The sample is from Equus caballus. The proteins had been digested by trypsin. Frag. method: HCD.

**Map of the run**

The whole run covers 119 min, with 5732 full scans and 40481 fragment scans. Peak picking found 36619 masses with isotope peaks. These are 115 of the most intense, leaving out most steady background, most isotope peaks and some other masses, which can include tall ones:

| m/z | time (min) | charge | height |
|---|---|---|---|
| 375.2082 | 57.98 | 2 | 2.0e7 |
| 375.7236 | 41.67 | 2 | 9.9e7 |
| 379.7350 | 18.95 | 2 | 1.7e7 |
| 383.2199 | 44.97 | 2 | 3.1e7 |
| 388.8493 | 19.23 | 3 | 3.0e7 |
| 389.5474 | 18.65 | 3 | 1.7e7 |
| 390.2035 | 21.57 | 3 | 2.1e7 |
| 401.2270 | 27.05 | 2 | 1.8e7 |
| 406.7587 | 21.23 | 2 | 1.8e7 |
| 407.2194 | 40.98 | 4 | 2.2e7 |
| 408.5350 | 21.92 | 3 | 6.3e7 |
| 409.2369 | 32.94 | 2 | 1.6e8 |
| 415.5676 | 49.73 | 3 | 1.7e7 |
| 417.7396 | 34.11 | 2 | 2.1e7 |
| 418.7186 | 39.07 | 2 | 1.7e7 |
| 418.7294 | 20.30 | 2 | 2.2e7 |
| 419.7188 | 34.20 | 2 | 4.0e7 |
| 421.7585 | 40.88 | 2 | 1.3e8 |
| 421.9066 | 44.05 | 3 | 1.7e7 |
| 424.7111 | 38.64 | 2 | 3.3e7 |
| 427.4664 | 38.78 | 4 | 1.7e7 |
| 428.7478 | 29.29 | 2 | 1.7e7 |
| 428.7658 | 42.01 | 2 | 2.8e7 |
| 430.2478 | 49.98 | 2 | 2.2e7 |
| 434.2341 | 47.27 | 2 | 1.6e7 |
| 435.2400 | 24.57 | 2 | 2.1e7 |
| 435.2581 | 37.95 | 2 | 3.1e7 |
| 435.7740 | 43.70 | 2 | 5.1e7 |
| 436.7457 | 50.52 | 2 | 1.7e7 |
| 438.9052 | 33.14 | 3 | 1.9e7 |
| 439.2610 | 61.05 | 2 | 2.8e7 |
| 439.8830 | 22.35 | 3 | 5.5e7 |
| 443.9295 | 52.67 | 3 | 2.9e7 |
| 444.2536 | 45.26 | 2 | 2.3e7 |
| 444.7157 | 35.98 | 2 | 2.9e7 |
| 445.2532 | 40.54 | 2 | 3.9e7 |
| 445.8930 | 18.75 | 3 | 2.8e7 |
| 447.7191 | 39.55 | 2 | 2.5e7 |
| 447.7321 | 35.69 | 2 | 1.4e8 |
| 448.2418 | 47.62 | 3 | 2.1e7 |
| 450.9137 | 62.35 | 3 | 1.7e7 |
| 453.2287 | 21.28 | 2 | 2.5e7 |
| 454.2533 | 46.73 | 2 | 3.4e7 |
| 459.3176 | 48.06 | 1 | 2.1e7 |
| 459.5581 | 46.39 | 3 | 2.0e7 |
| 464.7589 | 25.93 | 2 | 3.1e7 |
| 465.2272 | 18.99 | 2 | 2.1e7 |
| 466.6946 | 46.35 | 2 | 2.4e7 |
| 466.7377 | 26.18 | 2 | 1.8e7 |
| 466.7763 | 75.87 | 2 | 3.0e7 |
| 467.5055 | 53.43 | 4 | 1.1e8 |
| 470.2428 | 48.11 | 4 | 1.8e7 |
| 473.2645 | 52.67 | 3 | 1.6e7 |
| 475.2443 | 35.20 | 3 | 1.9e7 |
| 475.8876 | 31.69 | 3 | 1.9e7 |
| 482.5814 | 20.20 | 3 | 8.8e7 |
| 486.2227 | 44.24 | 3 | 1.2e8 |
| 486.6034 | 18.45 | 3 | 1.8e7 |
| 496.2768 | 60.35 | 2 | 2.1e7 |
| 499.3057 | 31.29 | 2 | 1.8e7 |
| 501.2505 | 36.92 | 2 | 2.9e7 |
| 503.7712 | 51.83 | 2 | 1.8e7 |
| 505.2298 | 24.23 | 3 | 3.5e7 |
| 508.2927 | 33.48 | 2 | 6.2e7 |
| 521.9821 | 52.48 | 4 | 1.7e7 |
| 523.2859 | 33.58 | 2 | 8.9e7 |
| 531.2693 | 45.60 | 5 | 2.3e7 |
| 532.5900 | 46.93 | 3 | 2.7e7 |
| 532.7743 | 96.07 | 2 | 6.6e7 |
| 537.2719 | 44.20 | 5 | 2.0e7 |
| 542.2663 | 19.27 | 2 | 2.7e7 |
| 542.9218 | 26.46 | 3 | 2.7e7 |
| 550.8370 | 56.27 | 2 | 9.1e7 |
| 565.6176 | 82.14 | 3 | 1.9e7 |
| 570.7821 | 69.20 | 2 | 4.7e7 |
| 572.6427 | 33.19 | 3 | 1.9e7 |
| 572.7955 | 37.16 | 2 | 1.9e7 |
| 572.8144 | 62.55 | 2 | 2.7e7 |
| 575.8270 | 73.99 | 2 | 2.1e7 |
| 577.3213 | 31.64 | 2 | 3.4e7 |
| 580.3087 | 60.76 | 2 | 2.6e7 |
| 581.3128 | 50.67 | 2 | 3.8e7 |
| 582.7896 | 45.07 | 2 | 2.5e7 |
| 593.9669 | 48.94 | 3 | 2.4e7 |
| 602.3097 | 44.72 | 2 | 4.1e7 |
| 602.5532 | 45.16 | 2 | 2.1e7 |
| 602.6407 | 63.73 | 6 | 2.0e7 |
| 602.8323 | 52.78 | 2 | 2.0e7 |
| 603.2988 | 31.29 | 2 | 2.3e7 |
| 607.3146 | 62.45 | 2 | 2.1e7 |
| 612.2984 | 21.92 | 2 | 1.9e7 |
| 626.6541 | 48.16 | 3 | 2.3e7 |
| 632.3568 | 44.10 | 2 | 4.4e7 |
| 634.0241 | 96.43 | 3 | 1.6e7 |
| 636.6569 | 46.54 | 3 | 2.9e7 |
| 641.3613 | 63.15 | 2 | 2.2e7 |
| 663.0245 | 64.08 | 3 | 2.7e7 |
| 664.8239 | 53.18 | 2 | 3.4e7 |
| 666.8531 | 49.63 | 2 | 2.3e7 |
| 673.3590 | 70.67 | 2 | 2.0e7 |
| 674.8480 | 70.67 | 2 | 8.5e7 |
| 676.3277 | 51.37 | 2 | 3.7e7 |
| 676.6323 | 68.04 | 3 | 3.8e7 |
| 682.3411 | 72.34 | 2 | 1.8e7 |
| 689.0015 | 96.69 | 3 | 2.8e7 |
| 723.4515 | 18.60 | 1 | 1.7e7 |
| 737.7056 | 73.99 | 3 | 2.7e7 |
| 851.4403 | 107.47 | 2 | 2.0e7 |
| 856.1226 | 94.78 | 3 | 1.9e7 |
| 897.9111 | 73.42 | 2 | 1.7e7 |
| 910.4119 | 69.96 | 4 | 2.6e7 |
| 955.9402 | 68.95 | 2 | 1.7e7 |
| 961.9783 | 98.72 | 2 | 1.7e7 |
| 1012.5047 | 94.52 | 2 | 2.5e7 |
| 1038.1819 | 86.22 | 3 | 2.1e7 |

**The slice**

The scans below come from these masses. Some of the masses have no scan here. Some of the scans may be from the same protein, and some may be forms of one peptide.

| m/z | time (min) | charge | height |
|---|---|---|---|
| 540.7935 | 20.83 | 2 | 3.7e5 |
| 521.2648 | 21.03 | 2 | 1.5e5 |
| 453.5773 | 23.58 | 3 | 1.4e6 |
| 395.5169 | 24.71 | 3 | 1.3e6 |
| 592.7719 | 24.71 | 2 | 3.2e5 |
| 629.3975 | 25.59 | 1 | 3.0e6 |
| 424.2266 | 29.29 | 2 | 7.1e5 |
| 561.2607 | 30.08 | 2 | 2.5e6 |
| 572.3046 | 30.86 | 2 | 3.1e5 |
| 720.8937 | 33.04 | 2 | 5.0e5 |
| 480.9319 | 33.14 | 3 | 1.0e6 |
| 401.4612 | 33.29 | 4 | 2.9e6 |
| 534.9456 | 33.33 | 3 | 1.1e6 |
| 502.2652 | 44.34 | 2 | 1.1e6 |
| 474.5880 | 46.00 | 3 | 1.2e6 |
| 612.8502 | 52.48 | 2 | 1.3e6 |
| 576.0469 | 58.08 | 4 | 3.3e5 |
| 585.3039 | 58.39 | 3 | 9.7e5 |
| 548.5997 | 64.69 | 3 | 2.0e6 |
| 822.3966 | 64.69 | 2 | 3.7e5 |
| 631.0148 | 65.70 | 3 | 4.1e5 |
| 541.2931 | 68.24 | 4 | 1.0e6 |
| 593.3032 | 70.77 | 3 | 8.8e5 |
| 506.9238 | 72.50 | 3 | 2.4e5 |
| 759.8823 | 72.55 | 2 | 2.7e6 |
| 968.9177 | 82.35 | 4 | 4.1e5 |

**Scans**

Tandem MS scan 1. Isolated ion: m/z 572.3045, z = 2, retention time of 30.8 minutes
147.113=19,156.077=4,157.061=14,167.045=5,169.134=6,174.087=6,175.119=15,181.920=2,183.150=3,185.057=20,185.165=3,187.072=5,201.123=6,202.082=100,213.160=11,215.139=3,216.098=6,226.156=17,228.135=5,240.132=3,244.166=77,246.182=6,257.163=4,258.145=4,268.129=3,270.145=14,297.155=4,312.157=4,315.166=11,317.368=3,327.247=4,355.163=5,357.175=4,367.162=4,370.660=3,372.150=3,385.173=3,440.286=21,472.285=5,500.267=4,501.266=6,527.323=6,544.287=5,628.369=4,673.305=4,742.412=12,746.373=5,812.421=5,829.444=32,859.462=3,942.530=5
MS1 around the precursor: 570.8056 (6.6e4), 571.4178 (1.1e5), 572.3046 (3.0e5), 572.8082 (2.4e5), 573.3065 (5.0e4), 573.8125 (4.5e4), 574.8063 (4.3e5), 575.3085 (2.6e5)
Peak labels: y1 (147.11) | y2 (244.17) | y4 (440.29) | y5 (527.32) | y6 (628.37) | y7 (742.41) | y8 (829.44) | y9 (942.53) | b2 (202.08) | b3 (315.17) | y2-H2O (226.16) | y8-NH3 (812.42) | b2-NH3 (185.06) | b3-H2O (297.16) | b4-NH3 (385.17) | a2 (174.09) | LS internal (201.12) | NT internal (216.10) | NL internal (228.14)
Call: SNLSNTSPVPK, probability 0.99

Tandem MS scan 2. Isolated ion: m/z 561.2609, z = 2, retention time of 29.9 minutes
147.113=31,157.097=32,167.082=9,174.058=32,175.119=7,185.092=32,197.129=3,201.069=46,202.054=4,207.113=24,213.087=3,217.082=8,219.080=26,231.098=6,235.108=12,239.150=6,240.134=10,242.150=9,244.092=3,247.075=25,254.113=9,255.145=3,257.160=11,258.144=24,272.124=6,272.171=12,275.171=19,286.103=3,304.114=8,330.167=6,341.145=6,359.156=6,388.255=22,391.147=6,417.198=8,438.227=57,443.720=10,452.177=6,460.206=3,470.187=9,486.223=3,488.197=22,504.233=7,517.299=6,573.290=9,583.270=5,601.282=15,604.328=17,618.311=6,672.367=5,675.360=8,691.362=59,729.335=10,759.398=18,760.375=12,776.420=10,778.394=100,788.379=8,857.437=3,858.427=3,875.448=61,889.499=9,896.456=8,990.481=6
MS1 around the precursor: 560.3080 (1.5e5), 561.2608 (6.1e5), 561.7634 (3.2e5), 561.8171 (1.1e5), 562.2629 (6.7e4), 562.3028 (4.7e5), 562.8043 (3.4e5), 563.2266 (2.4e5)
Peak labels: y1 (147.11) | y2 (275.17) | y3 (388.26) | y4 (517.30) | y5 (604.33) | y6 (691.36) | y7 (778.39) | y8 (875.45) | y8++ (438.23) | y9 (990.48) | b2 (247.08) | y2-H2O (257.16) | y2-NH3 (258.14) | y8-H2O (857.44) | y8-NH3 (858.43) | a2 (219.08) | PS-CO internal (157.10) | PS-H2O internal (167.08) | PS internal (185.09) | DP internal (213.09) | SE internal (217.08) | LQ internal (242.15) | PSS-H2O internal (254.11) | PSS internal (272.12) | SSE-H2O internal (286.10) | SSE internal (304.11) | SEL internal (330.17) | PSSS internal (359.16) | SSSE internal (391.15) | SSEL internal (417.20) | PSSSE internal (488.20) | PSSSEL internal (601.28)
Call: MDPSSSELQK, probability 0.99

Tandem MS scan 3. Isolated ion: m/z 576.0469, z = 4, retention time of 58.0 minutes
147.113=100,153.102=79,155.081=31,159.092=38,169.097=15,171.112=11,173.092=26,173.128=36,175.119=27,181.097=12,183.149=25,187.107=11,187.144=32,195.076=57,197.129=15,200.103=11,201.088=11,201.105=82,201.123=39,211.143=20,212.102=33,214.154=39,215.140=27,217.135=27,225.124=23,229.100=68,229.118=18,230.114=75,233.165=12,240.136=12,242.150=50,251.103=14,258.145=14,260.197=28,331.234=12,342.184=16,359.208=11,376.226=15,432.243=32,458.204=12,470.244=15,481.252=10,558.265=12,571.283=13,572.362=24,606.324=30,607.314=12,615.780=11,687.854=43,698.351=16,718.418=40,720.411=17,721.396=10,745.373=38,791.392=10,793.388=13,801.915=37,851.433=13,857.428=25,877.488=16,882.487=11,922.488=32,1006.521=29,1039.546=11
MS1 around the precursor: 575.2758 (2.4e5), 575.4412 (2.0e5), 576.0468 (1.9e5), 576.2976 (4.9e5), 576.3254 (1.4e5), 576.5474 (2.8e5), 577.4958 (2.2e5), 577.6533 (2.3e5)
Peak labels: y1 (147.11) | y2 (260.20) | y3 (331.23) | y11++ (606.32) | y12++ (687.85) | y13++ (745.37) | y14++ (801.92) | y16++ (922.49) | b2 (230.11) | b4 (458.20) | b5 (571.28) | y15-NH3++ (857.43) | b2-H2O (212.10) | PML internal (342.18) | QPML internal (470.24) | PMLQLD internal (698.35)
Call: TQPMLQLDYTATDRHAQALK, probability 0.99

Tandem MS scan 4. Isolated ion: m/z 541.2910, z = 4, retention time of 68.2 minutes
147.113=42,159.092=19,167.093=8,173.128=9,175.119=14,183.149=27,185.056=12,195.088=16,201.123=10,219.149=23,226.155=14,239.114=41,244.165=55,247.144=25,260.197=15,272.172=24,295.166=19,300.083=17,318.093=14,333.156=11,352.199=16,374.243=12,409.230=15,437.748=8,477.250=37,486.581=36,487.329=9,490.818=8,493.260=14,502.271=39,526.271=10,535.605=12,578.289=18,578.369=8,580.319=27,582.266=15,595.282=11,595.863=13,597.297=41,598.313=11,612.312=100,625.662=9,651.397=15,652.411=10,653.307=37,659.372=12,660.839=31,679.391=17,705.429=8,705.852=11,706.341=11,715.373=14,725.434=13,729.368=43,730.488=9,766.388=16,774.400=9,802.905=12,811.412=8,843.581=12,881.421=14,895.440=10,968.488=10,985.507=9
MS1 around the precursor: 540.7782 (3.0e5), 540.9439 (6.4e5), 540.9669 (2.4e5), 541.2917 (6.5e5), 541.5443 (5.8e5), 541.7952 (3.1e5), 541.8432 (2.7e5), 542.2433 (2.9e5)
Peak labels: y1 (147.11) | y2 (260.20) | y6 (705.43) | y10++ (580.32) | b8++ (502.27) | b10++ (612.31) | b11++ (660.84) | b12++ (729.37) | b12+++ (486.58) | b13++ (802.91) | b13+++ (535.61) | b14+++ (578.29) | b15++ (895.44) | b15+++ (597.30) | b5-NH3 (651.40) | b8-H2O++ (493.26) | FQG internal (333.16)
Call: ELRLRGYDYGPHFQGILK, probability 0.99
Probable co-eluting peptide: DSDLAEFMR, charge 2, m/z 542.24; its peaks: y1 (175.12) | b3 (318.09) | y4 (582.27) | y5 (653.31) | y6 (766.39) | y7 (881.42)

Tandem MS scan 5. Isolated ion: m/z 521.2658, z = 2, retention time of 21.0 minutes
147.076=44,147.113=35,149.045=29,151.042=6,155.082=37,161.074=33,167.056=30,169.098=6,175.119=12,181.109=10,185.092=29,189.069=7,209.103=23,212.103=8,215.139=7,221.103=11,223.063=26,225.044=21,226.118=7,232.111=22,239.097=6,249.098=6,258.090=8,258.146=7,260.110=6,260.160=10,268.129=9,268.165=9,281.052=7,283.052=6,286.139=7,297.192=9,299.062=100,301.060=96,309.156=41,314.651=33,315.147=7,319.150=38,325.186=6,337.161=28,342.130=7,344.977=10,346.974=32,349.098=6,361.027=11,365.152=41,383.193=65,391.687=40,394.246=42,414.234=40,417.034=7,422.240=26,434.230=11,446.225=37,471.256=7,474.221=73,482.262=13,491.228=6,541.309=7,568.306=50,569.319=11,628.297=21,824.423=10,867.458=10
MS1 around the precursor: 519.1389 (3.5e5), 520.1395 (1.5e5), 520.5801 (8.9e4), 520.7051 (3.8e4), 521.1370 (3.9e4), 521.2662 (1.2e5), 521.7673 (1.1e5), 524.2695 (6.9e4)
Peak labels: y1 (147.08) | y2 (260.16) | y4 (414.23) | y5 (471.26) | y6 (568.31) | b2 (209.10) | b3 (337.16) | b4 (474.22) | b5++ (286.14) | b6 (628.30) | b6++ (314.65) | b8++ (391.69) | b3-H2O (319.15) | a2 (181.11) | a4 (446.23) | GPG internal (212.10) | PGL internal (268.17) | PGPG internal (309.16) | GPGL internal (325.19) | PGPGL internal (422.24)
Call: HAQHPGPGLQ, probability 0.99

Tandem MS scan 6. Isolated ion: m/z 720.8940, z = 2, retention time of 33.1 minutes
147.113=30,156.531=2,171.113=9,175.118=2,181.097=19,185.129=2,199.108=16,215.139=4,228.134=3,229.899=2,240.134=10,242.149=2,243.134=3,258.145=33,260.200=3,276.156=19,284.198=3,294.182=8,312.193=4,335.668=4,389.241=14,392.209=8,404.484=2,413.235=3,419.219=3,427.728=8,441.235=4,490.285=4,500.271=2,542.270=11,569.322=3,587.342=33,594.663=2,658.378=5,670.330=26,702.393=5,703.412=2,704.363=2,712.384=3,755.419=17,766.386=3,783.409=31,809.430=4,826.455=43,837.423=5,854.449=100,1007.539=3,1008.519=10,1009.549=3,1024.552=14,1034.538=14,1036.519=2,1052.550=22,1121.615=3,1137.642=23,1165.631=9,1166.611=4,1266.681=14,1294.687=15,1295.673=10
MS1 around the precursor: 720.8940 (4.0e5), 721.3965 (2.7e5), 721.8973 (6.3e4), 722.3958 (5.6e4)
Peak labels: y1 (147.11) | y2 (276.16) | y3 (389.24) | y4 (490.29) | y5 (587.34) | y6 (658.38) | b4 (542.27) | b5 (670.33) | b6 (783.41) | b6++ (392.21) | b7 (854.45) | b7++ (427.73) | b9 (1052.55) | b10 (1165.63) | b11 (1294.69) | y2-H2O (258.15) | y11-H2O (1266.68) | b6-NH3 (766.39) | b7-NH3 (837.42) | b7-NH3++ (419.22) | b9-H2O (1034.54) | a6 (755.42) | a7 (826.46) | a9 (1024.55) | a10 (1137.64) | p-NH3++ (712.38) | PT-CO internal (171.11) | PT-H2O internal (181.10) | LA internal (185.13) | PT internal (199.11) | TL internal (215.14) | QL internal (242.15) | LE internal (243.13) | PTL-H2O internal (294.18) | PTL internal (312.19) | PTLE internal (441.24)
Call: RQQEQLAPTLEK, probability 0.99

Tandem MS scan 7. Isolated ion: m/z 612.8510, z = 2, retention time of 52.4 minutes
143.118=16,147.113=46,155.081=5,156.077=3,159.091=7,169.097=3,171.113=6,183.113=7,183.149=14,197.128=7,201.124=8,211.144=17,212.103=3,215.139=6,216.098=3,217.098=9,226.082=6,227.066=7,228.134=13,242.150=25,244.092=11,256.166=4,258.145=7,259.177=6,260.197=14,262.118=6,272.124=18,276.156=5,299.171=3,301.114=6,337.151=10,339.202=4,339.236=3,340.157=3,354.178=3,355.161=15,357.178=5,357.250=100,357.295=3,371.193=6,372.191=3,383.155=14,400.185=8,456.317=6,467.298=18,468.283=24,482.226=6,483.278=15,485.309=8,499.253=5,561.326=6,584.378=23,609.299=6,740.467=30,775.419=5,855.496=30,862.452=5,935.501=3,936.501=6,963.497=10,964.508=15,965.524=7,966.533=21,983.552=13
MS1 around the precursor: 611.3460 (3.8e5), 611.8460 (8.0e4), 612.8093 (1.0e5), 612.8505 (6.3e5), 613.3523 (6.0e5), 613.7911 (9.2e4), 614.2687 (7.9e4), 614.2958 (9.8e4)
Peak labels: y1 (147.11) | y2 (260.20) | y3 (357.25) | y4 (485.31) | y5 (584.38) | y7 (740.47) | y8 (855.50) | y9 (983.55) | b3 (242.15) | y3-H2O (339.24) | y4-H2O (467.30) | y4-NH3 (468.28) | y9-NH3 (966.53) | y9-H2O++ (483.28) | GI-CO internal (143.12) | GI internal (171.11) | PL-CO internal (183.15) | PL internal (211.14) | QD-CO internal (216.10) | VQ internal (228.13) | QD internal (244.09) | GVV internal (256.17) | DGV internal (272.12) | GIQ internal (299.17) | QDG internal (301.11) | QPL internal (339.20) | IQD internal (357.18) | DGVV internal (371.19) | QDGV internal (400.19)
Call: AGIQDGVVQPLK, probability 0.99
Probable co-eluting peptide: FNTSDVTAIEK, charge 2, m/z 612.81; its peaks: b2 (262.12) | y2 (276.16) | y5 (561.33) | y7 (775.42) | y8 (862.45) | y9 (963.50)

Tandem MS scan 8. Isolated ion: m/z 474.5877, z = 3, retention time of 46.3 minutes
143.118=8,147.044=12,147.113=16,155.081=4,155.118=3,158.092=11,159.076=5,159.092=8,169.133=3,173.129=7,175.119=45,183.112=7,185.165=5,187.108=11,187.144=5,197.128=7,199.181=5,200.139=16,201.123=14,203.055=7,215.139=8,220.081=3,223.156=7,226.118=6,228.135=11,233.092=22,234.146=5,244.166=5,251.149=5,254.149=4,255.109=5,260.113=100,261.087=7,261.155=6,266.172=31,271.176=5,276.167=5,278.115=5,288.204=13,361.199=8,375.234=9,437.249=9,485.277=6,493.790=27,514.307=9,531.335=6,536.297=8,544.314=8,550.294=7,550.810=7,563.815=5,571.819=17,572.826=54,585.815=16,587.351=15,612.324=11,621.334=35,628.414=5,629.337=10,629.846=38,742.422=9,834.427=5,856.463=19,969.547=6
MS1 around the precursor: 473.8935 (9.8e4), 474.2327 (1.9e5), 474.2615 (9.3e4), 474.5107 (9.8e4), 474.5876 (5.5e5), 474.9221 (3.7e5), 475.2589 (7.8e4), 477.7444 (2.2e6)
Peak labels: y1 (175.12) | y2 (276.17) | y3 (375.23) | y4 (531.34) | y4++ (266.17) | y7++ (437.25) | y8++ (493.79) | y9++ (544.31) | y10++ (572.83) | y11++ (629.85) | b2 (278.12) | y1-NH3 (158.09) | y4-NH3 (514.31) | y5-NH3 (629.34) | y6-NH3 (742.42) | y7-NH3 (856.46) | y8-NH3 (969.55) | y8-NH3++ (485.28) | y10-H2O++ (563.82) | y11-NH3++ (621.33) | b2-NH3 (261.09) | GT internal (159.08) | VT-CO internal (173.13) | VT-H2O internal (183.11) | TL-CO internal (187.14) | TL-H2O internal (197.13) | LN-CO internal (200.14) | VT internal (201.12) | TL internal (215.14) | LN internal (228.14)
Call: YNGTLNLDRVTR, probability 0.99

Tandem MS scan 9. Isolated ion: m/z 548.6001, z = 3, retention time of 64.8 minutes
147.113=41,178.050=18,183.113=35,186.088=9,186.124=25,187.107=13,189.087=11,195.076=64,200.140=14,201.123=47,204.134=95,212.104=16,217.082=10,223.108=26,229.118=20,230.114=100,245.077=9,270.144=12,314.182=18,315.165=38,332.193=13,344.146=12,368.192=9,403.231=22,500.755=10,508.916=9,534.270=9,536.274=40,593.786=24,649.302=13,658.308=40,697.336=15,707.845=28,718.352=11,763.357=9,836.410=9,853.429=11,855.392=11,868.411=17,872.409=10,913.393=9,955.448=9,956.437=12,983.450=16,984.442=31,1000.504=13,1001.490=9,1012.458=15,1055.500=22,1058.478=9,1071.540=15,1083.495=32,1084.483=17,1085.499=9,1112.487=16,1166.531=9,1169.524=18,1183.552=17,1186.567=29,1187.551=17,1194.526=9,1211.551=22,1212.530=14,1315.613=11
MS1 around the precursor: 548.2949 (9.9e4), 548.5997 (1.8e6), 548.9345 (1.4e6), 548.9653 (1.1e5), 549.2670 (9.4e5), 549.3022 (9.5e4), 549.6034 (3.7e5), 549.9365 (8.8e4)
Peak labels: y1 (147.11) | y2 (204.13) | y3 (332.19) | y4 (403.23) | y5 (534.27) | y6 (697.34) | y7 (853.43) | y8 (1000.50) | y8++ (500.76) | y9 (1071.54) | y9++ (536.27) | y10 (1186.57) | y10++ (593.79) | y11 (1315.61) | y11++ (658.31) | y12++ (707.85) | b2 (230.11) | y2-H2O (186.12) | y2-NH3 (187.11) | y3-H2O (314.18) | y3-NH3 (315.17) | y7-NH3 (836.41) | y11-H2O++ (649.30) | y13-NH3++ (763.36) | b2-H2O (212.10) | QG internal (186.09) | VE-CO internal (201.12) | ED-CO internal (217.08) | VE internal (229.12) | ED internal (245.08) | VED internal (344.15)
Call: TQVEDAFRYMAQGK, probability 0.99

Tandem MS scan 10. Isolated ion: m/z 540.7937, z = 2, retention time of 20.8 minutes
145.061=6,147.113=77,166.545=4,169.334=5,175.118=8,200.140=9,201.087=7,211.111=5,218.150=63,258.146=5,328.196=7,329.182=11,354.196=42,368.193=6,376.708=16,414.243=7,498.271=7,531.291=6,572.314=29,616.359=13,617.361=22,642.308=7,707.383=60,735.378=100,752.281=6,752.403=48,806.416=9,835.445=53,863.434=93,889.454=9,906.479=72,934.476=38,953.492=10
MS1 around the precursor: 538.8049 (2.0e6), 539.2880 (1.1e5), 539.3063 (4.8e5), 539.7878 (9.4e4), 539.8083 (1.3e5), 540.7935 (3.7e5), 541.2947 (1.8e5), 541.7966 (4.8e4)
Peak labels: y1 (147.11) | y2 (218.15) | b2 (145.06) | b3 (258.15) | b4 (414.24) | b6 (572.31) | b7 (735.38) | b7++ (368.19) | b8 (863.43) | b9 (934.48) | y2-H2O (200.14) | y3-H2O (328.20) | y3-NH3 (329.18) | y7-NH3 (806.42) | b5-NH3 (498.27) | a7 (707.38) | a8 (835.45) | a9 (906.48)
Call: SGIRTGYQAK, probability 0.99

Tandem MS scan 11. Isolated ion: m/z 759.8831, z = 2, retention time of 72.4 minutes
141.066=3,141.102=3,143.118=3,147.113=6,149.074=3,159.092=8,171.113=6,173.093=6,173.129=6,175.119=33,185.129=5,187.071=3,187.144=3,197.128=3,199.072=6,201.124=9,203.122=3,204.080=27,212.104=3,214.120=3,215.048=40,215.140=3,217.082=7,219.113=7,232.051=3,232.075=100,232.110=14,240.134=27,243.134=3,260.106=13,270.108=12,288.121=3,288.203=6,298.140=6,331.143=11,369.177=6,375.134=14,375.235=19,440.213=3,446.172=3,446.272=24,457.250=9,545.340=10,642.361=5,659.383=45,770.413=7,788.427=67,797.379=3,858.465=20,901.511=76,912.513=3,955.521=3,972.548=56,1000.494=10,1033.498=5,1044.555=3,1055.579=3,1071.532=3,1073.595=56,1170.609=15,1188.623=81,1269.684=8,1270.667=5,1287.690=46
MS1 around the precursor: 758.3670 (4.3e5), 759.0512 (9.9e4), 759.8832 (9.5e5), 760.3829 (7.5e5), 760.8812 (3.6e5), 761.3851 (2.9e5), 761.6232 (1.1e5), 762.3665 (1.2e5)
Peak labels: y1 (175.12) | y2 (288.20) | y3 (375.24) | y4 (446.27) | y5 (545.34) | y6 (659.38) | y7 (788.43) | y8 (901.51) | y9 (972.55) | y10 (1073.60) | y11 (1188.62) | y12 (1287.69) | b2 (232.08) | b3 (331.14) | b4 (446.17) | y6-NH3 (642.36) | y7-H2O (770.41) | y9-NH3 (955.52) | y10-H2O (1055.58) | y11-H2O (1170.61) | y12-H2O (1269.68) | y12-NH3 (1270.67) | a2 (204.08) | VA-CO internal (143.12) | VA internal (171.11) | TA internal (173.09) | SL-CO internal (173.13) | AL internal (185.13) | DT-H2O internal (199.07) | SL internal (201.12) | NV internal (214.12) | LE-CO internal (215.14) | DT internal (217.08) | C[Carbamidomethyl]V-CO internal (232.11) | LE internal (243.13) | C[Carbamidomethyl]V internal (260.11) | DTA-H2O internal (270.11) | DTA internal (288.12) | C[Carbamidomethyl]VD internal (375.13)
Call: AC[Carbamidomethyl]VDTALENVASLR, probability 0.99

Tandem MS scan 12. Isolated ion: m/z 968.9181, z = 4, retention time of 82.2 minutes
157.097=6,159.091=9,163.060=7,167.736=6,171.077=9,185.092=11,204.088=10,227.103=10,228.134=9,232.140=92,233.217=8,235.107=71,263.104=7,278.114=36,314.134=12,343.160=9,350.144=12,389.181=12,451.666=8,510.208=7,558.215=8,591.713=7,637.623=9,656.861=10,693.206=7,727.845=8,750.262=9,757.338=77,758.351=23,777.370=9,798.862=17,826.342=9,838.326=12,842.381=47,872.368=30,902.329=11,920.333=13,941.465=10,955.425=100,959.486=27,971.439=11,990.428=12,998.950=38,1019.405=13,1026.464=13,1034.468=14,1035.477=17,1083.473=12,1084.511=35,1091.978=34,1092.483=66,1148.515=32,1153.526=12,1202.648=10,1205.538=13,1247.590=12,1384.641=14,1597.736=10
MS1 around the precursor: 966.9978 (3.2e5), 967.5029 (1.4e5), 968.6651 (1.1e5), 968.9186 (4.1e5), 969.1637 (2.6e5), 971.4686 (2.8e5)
Peak labels: y2 (232.14) | y6 (757.34) | y7 (872.37) | y8 (971.44) | y9 (1084.51) | y10 (1247.59) | y11 (1384.64) | y13++ (798.86) | y14++ (842.38) | y16++ (955.43) | y17++ (998.95) | y18++ (1034.47) | y19++ (1091.98) | y20++ (1148.52) | y21++ (1205.54) | b2 (263.10) | y17-NH3++ (990.43) | y19-NH3++ (1083.47) | a2 (235.11) | PS-CO internal (157.10) | PS internal (185.09) | PE internal (227.10) | NI internal (228.13) | YN internal (278.11) | SPE internal (314.13) | NID internal (343.16) | PDH internal (350.14) | FPSG internal (389.18) | y19++ M+1 (1092.48)
Call: DFPSGSSC[Carbamidomethyl]SSSTVYNIDASPESPDHYLVDHC[Carbamidomethyl]IDGR with an M+1 precursor, probability 0.90

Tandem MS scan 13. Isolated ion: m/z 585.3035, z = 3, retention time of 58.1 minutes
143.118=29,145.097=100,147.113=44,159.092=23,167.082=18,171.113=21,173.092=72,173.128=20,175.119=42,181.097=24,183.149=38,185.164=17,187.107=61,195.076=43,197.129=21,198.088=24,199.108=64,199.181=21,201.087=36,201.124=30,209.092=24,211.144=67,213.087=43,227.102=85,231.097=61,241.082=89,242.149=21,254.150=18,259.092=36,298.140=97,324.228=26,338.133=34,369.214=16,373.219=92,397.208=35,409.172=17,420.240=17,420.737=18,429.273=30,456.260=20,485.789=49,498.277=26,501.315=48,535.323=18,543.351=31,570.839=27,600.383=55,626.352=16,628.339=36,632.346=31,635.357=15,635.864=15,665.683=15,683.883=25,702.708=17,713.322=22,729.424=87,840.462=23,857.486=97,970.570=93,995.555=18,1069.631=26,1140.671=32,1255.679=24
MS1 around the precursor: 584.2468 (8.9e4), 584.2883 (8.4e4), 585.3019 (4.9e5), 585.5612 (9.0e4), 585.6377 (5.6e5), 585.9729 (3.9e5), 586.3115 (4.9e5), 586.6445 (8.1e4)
Peak labels: y1 (175.12) | y3 (373.22) | y4 (501.32) | y5 (600.38) | y6 (729.42) | y7 (857.49) | y8 (970.57) | y8++ (485.79) | y9 (1069.63) | y9++ (535.32) | y10 (1140.67) | y10++ (570.84) | y11++ (635.36) | y12++ (683.88) | y12+++ (456.26) | b2 (259.09) | y7-NH3 (840.46) | y7-H2O++ (420.24) | y7-NH3++ (420.74) | y11-H2O++ (626.35) | b2-H2O (241.08) | a2 (231.10) | PEA internal (298.14) | PEAV internal (397.21) | y11++ M+1 (635.86)
Call: EEEPEAVLQEVKPTR, probability 0.99

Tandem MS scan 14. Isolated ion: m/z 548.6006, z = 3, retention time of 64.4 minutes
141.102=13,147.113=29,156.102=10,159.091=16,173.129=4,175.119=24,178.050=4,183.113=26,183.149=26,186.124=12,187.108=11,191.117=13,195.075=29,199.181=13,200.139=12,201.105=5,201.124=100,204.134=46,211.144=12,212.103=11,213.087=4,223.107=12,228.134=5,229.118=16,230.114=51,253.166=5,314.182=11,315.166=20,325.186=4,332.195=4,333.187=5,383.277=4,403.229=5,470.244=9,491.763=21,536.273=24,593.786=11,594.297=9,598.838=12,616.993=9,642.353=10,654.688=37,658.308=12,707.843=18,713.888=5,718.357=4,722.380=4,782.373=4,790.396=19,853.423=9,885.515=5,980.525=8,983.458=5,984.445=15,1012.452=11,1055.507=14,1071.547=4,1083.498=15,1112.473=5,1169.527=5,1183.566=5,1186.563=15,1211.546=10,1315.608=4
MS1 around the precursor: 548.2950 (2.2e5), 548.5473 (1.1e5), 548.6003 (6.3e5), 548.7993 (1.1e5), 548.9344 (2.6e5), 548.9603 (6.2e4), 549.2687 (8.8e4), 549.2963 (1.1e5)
Same precursor as scan 9 and at about the same time. Shared peaks include that scan's y4, y9, y9++, y10, y10++, y11, y11++ and y12++.
Peak labels: y1 (147.11) | y2 (204.13) | y3 (332.20) | y4 (403.23) | y9 (1071.55) | y9++ (536.27) | y10 (1186.56) | y10++ (593.79) | y11 (1315.61) | y11++ (658.31) | y12++ (707.84) | b2 (230.11) | y2-H2O (186.12) | y2-NH3 (187.11) | y3-H2O (314.18) | y3-NH3 (315.17) | y10-NH3 (1169.53) | b2-H2O (212.10) | b2-NH3 (213.09)
Call: TQVEDAFRYMAQGK, probability 0.99

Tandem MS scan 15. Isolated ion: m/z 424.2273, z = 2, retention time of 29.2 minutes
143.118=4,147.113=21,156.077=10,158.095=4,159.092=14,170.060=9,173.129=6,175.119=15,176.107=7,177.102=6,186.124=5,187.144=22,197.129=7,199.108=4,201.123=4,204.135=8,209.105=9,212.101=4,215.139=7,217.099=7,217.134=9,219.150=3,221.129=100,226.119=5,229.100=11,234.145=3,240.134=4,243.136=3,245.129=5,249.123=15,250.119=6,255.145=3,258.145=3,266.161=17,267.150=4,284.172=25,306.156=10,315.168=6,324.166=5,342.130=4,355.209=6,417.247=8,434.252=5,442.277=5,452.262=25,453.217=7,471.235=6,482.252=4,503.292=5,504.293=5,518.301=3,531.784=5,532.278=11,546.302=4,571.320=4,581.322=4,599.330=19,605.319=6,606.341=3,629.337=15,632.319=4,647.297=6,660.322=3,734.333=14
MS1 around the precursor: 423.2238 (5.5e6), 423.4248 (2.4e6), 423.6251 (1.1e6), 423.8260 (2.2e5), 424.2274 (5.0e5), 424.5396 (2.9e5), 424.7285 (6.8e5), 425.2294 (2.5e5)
Peak labels: y1 (147.11) | y2 (284.17) | y3 (355.21) | y4 (452.26) | y5 (599.33) | b2 (249.12) | y2-H2O (266.16) | y4-H2O (434.25) | a2 (221.13) | PAH internal (306.16)
Call: TFFPAHK, probability 0.99

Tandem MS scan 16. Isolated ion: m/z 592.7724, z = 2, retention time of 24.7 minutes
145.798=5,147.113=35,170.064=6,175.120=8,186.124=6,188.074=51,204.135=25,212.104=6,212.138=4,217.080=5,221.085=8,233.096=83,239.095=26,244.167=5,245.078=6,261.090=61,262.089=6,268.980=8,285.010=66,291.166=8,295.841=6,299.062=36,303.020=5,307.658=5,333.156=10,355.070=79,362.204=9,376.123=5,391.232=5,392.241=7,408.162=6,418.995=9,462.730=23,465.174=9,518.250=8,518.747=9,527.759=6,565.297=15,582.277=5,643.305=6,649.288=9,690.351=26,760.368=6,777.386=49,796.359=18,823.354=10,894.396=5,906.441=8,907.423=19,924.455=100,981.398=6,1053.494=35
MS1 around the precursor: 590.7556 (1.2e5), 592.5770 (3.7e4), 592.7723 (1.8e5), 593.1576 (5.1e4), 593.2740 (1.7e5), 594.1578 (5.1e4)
Peak labels: y1 (147.11) | y2 (204.14) | y3 (291.17) | y4 (362.20) | y7 (690.35) | y8 (777.39) | y9 (924.46) | y9++ (462.73) | y10 (1053.49) | b2 (261.09) | b3 (408.16) | y2-H2O (186.12) | y8-NH3 (760.37) | y9-H2O (906.44) | y9-NH3 (907.42) | y10-H2O++ (518.25) | a2 (233.10) | y10-H2O++ M+1 (518.75)
Call: MEFSGRDASGK, probability 0.99

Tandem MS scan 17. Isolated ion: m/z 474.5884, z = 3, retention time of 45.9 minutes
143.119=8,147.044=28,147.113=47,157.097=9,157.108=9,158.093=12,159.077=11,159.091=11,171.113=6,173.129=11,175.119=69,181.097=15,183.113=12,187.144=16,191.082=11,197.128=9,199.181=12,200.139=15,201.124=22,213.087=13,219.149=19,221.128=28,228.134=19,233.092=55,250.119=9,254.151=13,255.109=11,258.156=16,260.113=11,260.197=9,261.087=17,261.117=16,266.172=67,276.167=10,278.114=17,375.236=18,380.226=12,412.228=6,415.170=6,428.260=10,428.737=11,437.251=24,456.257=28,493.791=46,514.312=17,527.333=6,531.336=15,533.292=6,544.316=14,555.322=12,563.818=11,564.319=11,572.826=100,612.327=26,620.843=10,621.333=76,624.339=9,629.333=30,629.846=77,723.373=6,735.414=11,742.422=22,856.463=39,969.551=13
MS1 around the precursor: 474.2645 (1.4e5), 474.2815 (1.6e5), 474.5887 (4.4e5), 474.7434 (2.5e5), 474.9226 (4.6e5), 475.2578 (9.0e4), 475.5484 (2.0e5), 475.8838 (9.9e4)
Same precursor as scan 8 and at about the same time. The peaks in common include that scan's y3, y4, y4++, y7++, y8++, y9++, y10++ and y11++.
Peak labels: y1 (175.12) | y2 (276.17) | y3 (375.24) | y4 (531.34) | y4++ (266.17) | y6++ (380.23) | y7++ (437.25) | y8++ (493.79) | y9++ (544.32) | y10++ (572.83) | y11++ (629.85) | b2 (278.11) | y1-H2O (157.11) | y1-NH3 (158.09) | y2-H2O (258.16) | y4-NH3 (514.31) | y5-NH3 (629.33) | y6-NH3 (742.42) | y7-NH3 (856.46) | y7-NH3++ (428.74) | y8-NH3 (969.55) | y10-H2O++ (563.82) | y11-H2O++ (620.84) | y11-NH3++ (621.33) | b2-NH3 (261.09) | a2 (250.12) | GT internal (159.08) | VT-CO internal (173.13) | VT-H2O internal (183.11) | LN-CO internal (200.14) | VT internal (201.12) | LN internal (228.13) | y10-H2O++ M+1 (564.32)
Call: YNGTLNLDRVTR, probability 0.99

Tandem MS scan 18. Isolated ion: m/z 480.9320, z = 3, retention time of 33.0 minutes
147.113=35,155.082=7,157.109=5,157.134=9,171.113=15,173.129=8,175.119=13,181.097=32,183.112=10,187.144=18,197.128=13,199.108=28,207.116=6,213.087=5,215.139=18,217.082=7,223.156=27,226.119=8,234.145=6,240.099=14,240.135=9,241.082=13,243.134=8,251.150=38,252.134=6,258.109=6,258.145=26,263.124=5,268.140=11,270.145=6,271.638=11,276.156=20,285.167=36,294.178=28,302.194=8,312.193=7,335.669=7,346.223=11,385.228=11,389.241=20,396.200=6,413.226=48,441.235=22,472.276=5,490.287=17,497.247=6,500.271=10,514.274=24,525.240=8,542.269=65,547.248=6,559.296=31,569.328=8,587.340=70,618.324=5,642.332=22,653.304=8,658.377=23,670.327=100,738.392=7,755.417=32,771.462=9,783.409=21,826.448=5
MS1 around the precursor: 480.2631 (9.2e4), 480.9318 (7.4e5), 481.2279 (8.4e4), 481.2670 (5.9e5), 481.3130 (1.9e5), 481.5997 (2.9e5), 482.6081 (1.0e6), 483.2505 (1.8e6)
Same neutral mass as scan 6, at another charge and at about the same time. Shared peaks include scan 6's b5, b6, y1, y2, y3, y4, y5 and y6.
Peak labels: y1 (147.11) | y2 (276.16) | y3 (389.24) | y4 (490.29) | y5 (587.34) | y6 (658.38) | y7 (771.46) | b2 (285.17) | b3 (413.23) | b3++ (207.12) | b4 (542.27) | b4++ (271.64) | b5 (670.33) | b5++ (335.67) | b6 (783.41) | y2-H2O (258.15) | y4-H2O (472.28) | y5-H2O (569.33) | b2-NH3 (268.14) | b3-NH3 (396.20) | b4-NH3 (525.24) | b4-NH3++ (263.12) | b5-NH3 (653.30) | a3 (385.23) | a4 (514.27) | a5 (642.33) | a6 (755.42) | PT-CO internal (171.11) | PT-H2O internal (181.10) | TL-CO internal (187.14) | TL-H2O internal (197.13) | PT internal (199.11) | TL internal (215.14) | QE-H2O internal (240.10) | LE internal (243.13) | APT-H2O internal (252.13) | QE internal (258.11) | APT internal (270.15) | PTL internal (312.19) | PTLE internal (441.24)
Call: RQQEQLAPTLEK, probability 0.99

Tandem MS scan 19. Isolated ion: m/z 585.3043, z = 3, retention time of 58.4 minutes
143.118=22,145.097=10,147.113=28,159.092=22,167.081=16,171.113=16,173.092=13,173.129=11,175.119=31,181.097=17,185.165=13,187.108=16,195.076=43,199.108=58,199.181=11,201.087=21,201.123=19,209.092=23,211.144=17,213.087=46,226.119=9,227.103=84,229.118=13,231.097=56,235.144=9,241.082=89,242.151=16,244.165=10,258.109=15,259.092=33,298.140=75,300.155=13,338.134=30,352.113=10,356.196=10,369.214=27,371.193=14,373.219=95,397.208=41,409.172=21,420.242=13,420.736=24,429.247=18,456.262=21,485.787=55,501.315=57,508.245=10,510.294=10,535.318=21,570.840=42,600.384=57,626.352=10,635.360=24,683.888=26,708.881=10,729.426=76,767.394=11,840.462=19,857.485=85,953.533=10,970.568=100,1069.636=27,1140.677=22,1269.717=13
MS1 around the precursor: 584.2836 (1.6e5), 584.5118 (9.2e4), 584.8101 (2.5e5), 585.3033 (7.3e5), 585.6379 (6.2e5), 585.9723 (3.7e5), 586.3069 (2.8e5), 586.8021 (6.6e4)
Same precursor as scan 13 and at about the same time. The peaks in common include scan 13's y8++, y9, y9++, y10, y10++, y11++, y12++ and y12+++.
Peak labels: y1 (175.12) | y3 (373.22) | y4 (501.32) | y5 (600.38) | y6 (729.43) | y7 (857.49) | y7++ (429.25) | y8 (970.57) | y8++ (485.79) | y9 (1069.64) | y9++ (535.32) | y10 (1140.68) | y10++ (570.84) | y11 (1269.72) | y11++ (635.36) | y12++ (683.89) | y12+++ (456.26) | b2 (259.09) | y3-NH3 (356.20) | y7-NH3 (840.46) | y7-H2O++ (420.24) | y7-NH3++ (420.74) | y8-NH3 (953.53) | y11-H2O++ (626.35) | b2-H2O (241.08) | a2 (231.10) | AV-CO internal (143.12) | AV internal (171.11) | EA-CO internal (173.09) | PT-H2O internal (181.10) | PT internal (199.11) | EA internal (201.09) | EV-CO internal (201.12) | EP-H2O internal (209.09) | EP internal (227.10) | EV internal (229.12) | LQ internal (242.15) | QE internal (258.11) | PEA internal (298.14) | EAV internal (300.16) | LQE internal (371.19) | PEAV internal (397.21) | PEAVL internal (510.29)
Call: EEEPEAVLQEVKPTR, probability 0.99

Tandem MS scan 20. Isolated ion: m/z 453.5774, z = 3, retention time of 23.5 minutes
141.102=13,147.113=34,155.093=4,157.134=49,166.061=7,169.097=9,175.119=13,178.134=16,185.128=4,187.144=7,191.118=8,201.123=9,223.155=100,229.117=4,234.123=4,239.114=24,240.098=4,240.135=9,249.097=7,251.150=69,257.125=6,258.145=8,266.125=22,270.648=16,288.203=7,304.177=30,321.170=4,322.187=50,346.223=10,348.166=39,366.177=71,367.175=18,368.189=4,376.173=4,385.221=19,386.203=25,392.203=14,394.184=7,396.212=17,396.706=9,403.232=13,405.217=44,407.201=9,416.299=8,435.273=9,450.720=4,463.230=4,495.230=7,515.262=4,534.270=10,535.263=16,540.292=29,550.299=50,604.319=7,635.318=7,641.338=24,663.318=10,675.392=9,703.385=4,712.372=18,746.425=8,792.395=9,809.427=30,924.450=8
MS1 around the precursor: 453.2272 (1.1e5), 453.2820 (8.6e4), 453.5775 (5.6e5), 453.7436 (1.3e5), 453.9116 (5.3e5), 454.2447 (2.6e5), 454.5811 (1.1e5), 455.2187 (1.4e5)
Peak labels: y1 (147.11) | y3 (403.23) | y4 (540.29) | y4++ (270.65) | y5 (641.34) | y5++ (321.17) | y6 (712.37) | y7 (809.43) | y7++ (405.22) | y8 (924.45) | y10+++ (392.20) | b2 (185.13) | b3 (322.19) | b4 (435.27) | b5 (550.30) | y2-NH3 (258.15) | y3-H2O (385.22) | y3-NH3 (386.20) | y7-NH3 (792.40) | y7-H2O++ (396.21) | y7-NH3++ (396.71) | b3-H2O (304.18) | b10-NH3++ (534.27) | a2 (157.13) | PA-CO internal (141.10) | PA internal (169.10) | ID-CO internal (201.12) | IH-CO internal (223.16) | ID internal (229.12) | TH internal (239.11) | IH internal (251.15) | QQ internal (257.13) | HQ internal (266.13) | HID internal (366.18) | THQ internal (367.18) | HQQ internal (394.18) | PATH internal (407.20) | HIDP internal (463.23) | THQQ internal (495.23) | PATHQ internal (535.26) | PATHQQ internal (663.32)
Call: AIHIDPATHQQK, probability 0.99

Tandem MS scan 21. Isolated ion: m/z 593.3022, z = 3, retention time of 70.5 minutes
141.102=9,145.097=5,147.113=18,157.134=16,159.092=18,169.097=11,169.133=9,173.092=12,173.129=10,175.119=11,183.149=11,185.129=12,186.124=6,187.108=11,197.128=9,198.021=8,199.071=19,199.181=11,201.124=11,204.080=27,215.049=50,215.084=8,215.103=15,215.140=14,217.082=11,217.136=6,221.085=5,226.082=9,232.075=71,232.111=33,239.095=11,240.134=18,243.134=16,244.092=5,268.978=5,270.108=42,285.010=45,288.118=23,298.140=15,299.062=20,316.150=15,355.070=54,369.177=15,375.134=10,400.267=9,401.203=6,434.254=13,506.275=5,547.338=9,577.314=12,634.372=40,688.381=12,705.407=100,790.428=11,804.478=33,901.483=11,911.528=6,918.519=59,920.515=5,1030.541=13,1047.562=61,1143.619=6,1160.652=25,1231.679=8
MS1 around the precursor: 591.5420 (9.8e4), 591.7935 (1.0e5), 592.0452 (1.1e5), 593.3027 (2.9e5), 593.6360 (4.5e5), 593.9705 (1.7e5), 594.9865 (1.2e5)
Against scan 11, this peptide measures about 259.13 Da heavier. The peaks in common include that scan's b2. Moved by the same mass: scan 11's y1 to 434.25 (y3 here), y2 to 547.34 (y4 here), y3 to 634.37 (y5 here), y4 to 705.41 (y6 here), y5 to 804.48 (y7 here).
Peak labels: y1 (147.11) | y3 (434.25) | y4 (547.34) | y5 (634.37) | y6 (705.41) | y7 (804.48) | y8 (918.52) | y9 (1047.56) | y10 (1160.65) | y11 (1231.68) | b2 (232.08) | y6-NH3 (688.38) | y9-NH3 (1030.54) | y10-NH3 (1143.62) | a2 (204.08) | TA-CO internal (145.10) | AL-CO internal (157.13) | TA internal (173.09) | SL-CO internal (173.13) | AL internal (185.13) | VD-CO internal (187.11) | DT-H2O internal (199.07) | SL internal (201.12) | VD internal (215.10) | LE-CO internal (215.14) | DT internal (217.08) | EN-H2O internal (226.08) | LE internal (243.13) | EN internal (244.09) | DTA-H2O internal (270.11) | DTA internal (288.12) | VDT-H2O internal (298.14) | VDT internal (316.15) | C[Carbamidomethyl]VD internal (375.13) | DTAL internal (401.20)
Call: AC[Carbamidomethyl]VDTALENVASLRMK, probability 0.99

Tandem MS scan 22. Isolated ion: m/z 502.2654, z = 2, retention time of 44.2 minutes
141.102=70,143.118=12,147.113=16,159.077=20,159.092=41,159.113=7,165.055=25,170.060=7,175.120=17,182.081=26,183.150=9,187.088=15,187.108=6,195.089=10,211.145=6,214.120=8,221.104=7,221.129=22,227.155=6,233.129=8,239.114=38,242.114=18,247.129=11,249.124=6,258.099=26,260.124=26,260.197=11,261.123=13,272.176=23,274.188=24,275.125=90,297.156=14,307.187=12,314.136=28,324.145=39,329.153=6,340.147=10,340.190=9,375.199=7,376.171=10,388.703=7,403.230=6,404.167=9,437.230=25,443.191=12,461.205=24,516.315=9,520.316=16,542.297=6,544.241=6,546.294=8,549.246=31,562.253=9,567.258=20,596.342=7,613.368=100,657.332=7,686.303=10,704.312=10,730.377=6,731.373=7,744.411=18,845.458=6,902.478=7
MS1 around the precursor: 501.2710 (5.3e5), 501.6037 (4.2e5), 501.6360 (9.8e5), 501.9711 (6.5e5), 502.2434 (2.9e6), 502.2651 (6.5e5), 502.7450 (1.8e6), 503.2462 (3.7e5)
Peak labels: y1 (175.12) | y2 (274.19) | y3 (403.23) | y4 (516.32) | y5 (613.37) | y5++ (307.19) | y6 (744.41) | y7 (845.46) | y8 (902.48) | b2 (159.08) | b3 (260.12) | y5-NH3 (596.34) | b3-H2O (242.11) | PLE internal (340.19)
Call: TGTMPLEVR, probability 0.99

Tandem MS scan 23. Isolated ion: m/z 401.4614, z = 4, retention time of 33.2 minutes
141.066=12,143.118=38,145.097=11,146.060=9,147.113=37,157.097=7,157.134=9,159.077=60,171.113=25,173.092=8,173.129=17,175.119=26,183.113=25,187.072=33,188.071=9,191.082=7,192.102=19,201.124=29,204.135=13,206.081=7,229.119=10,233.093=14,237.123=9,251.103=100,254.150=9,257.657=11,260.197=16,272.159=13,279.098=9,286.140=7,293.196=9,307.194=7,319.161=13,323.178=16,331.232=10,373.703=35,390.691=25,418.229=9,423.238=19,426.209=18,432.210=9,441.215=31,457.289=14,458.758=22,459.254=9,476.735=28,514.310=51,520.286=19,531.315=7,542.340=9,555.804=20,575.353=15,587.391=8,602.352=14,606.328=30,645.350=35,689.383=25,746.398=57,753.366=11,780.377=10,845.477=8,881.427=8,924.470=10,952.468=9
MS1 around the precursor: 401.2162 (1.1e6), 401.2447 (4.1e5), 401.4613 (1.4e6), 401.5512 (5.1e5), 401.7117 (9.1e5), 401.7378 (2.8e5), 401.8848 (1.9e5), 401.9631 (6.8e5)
Against scan 3, this peptide measures about 698.34 Da lighter. Shared peaks include scan 3's y1, y2, y3 and y11++.
Peak labels: y1 (147.11) | y2 (260.20) | y3 (331.23) | y9++ (520.29) | y10++ (555.80) | y11++ (606.33) | b2 (229.12) | a2 (201.12)
Call: LDYTATDRHAQALK, probability 0.90

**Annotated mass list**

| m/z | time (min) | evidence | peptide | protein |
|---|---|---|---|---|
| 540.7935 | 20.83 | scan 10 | SGIRTGYQAK | FASN |
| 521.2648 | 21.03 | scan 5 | HAQHPGPGLQ | FASN |
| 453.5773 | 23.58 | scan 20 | AIHIDPATHQQK | FASN |
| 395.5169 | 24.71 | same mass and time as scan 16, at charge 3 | MEFSGRDASGK | FASN |
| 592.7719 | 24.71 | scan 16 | MEFSGRDASGK | FASN |
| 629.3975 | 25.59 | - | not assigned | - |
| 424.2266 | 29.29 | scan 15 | TFFPAHK | FASN |
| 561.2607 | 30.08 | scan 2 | MDPSSSELQK | FASN |
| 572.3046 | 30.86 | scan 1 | SNLSNTSPVPK | FASN |
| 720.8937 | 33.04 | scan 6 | RQQEQLAPTLEK | FASN |
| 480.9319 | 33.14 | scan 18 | RQQEQLAPTLEK | FASN |
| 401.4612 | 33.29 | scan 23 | LDYTATDRHAQALK | FASN |
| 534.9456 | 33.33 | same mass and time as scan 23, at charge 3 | LDYTATDRHAQALK | FASN |
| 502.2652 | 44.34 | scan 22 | TGTMPLEVR | FASN |
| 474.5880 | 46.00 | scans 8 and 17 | YNGTLNLDRVTR | FASN |
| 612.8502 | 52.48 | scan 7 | AGIQDGVVQPLK | FASN |
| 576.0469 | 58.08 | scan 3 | TQPMLQLDYTATDRHAQALK | FASN |
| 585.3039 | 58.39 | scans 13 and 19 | EEEPEAVLQEVKPTR | FASN |
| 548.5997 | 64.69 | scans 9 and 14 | TQVEDAFRYMAQGK | FASN |
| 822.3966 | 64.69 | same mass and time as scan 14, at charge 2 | TQVEDAFRYMAQGK | FASN |
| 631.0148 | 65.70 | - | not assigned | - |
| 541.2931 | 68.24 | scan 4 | ELRLRGYDYGPHFQGILK | FASN |
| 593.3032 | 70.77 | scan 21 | AC[Carbamidomethyl]VDTALENVASLRMK | FASN |
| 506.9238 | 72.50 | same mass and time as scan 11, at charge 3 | AC[Carbamidomethyl]VDTALENVASLR | FASN |
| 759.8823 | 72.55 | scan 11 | AC[Carbamidomethyl]VDTALENVASLR | FASN |
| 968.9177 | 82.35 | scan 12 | DFPSGSSC[Carbamidomethyl]SSSTVYNIDASPESPDHYLVDHC[Carbamidomethyl]IDGR with an M+1 precursor | FASN |

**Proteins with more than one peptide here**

- Scans 1, 2, 3, 4, 5, 6, 7, 8, 9, 10, 11, 12, 13, 14, 15, 16, 17, 18, 19, 20, 21, 22 and 23: 19 peptides of Fatty acid synthase (FASN, F7DDN1). These scans cover residues 927-961, 1006-1014, 1075-1092, 1136-1147, 1187-1198, 1308-1323, 1344-1363, 1557-1577, 1635-1644, 1683-1693, 1898-1909, 1916-1929, 1940-1954, 1961-1967, 2000-2009 and 2078-2089 of its 2594 residues.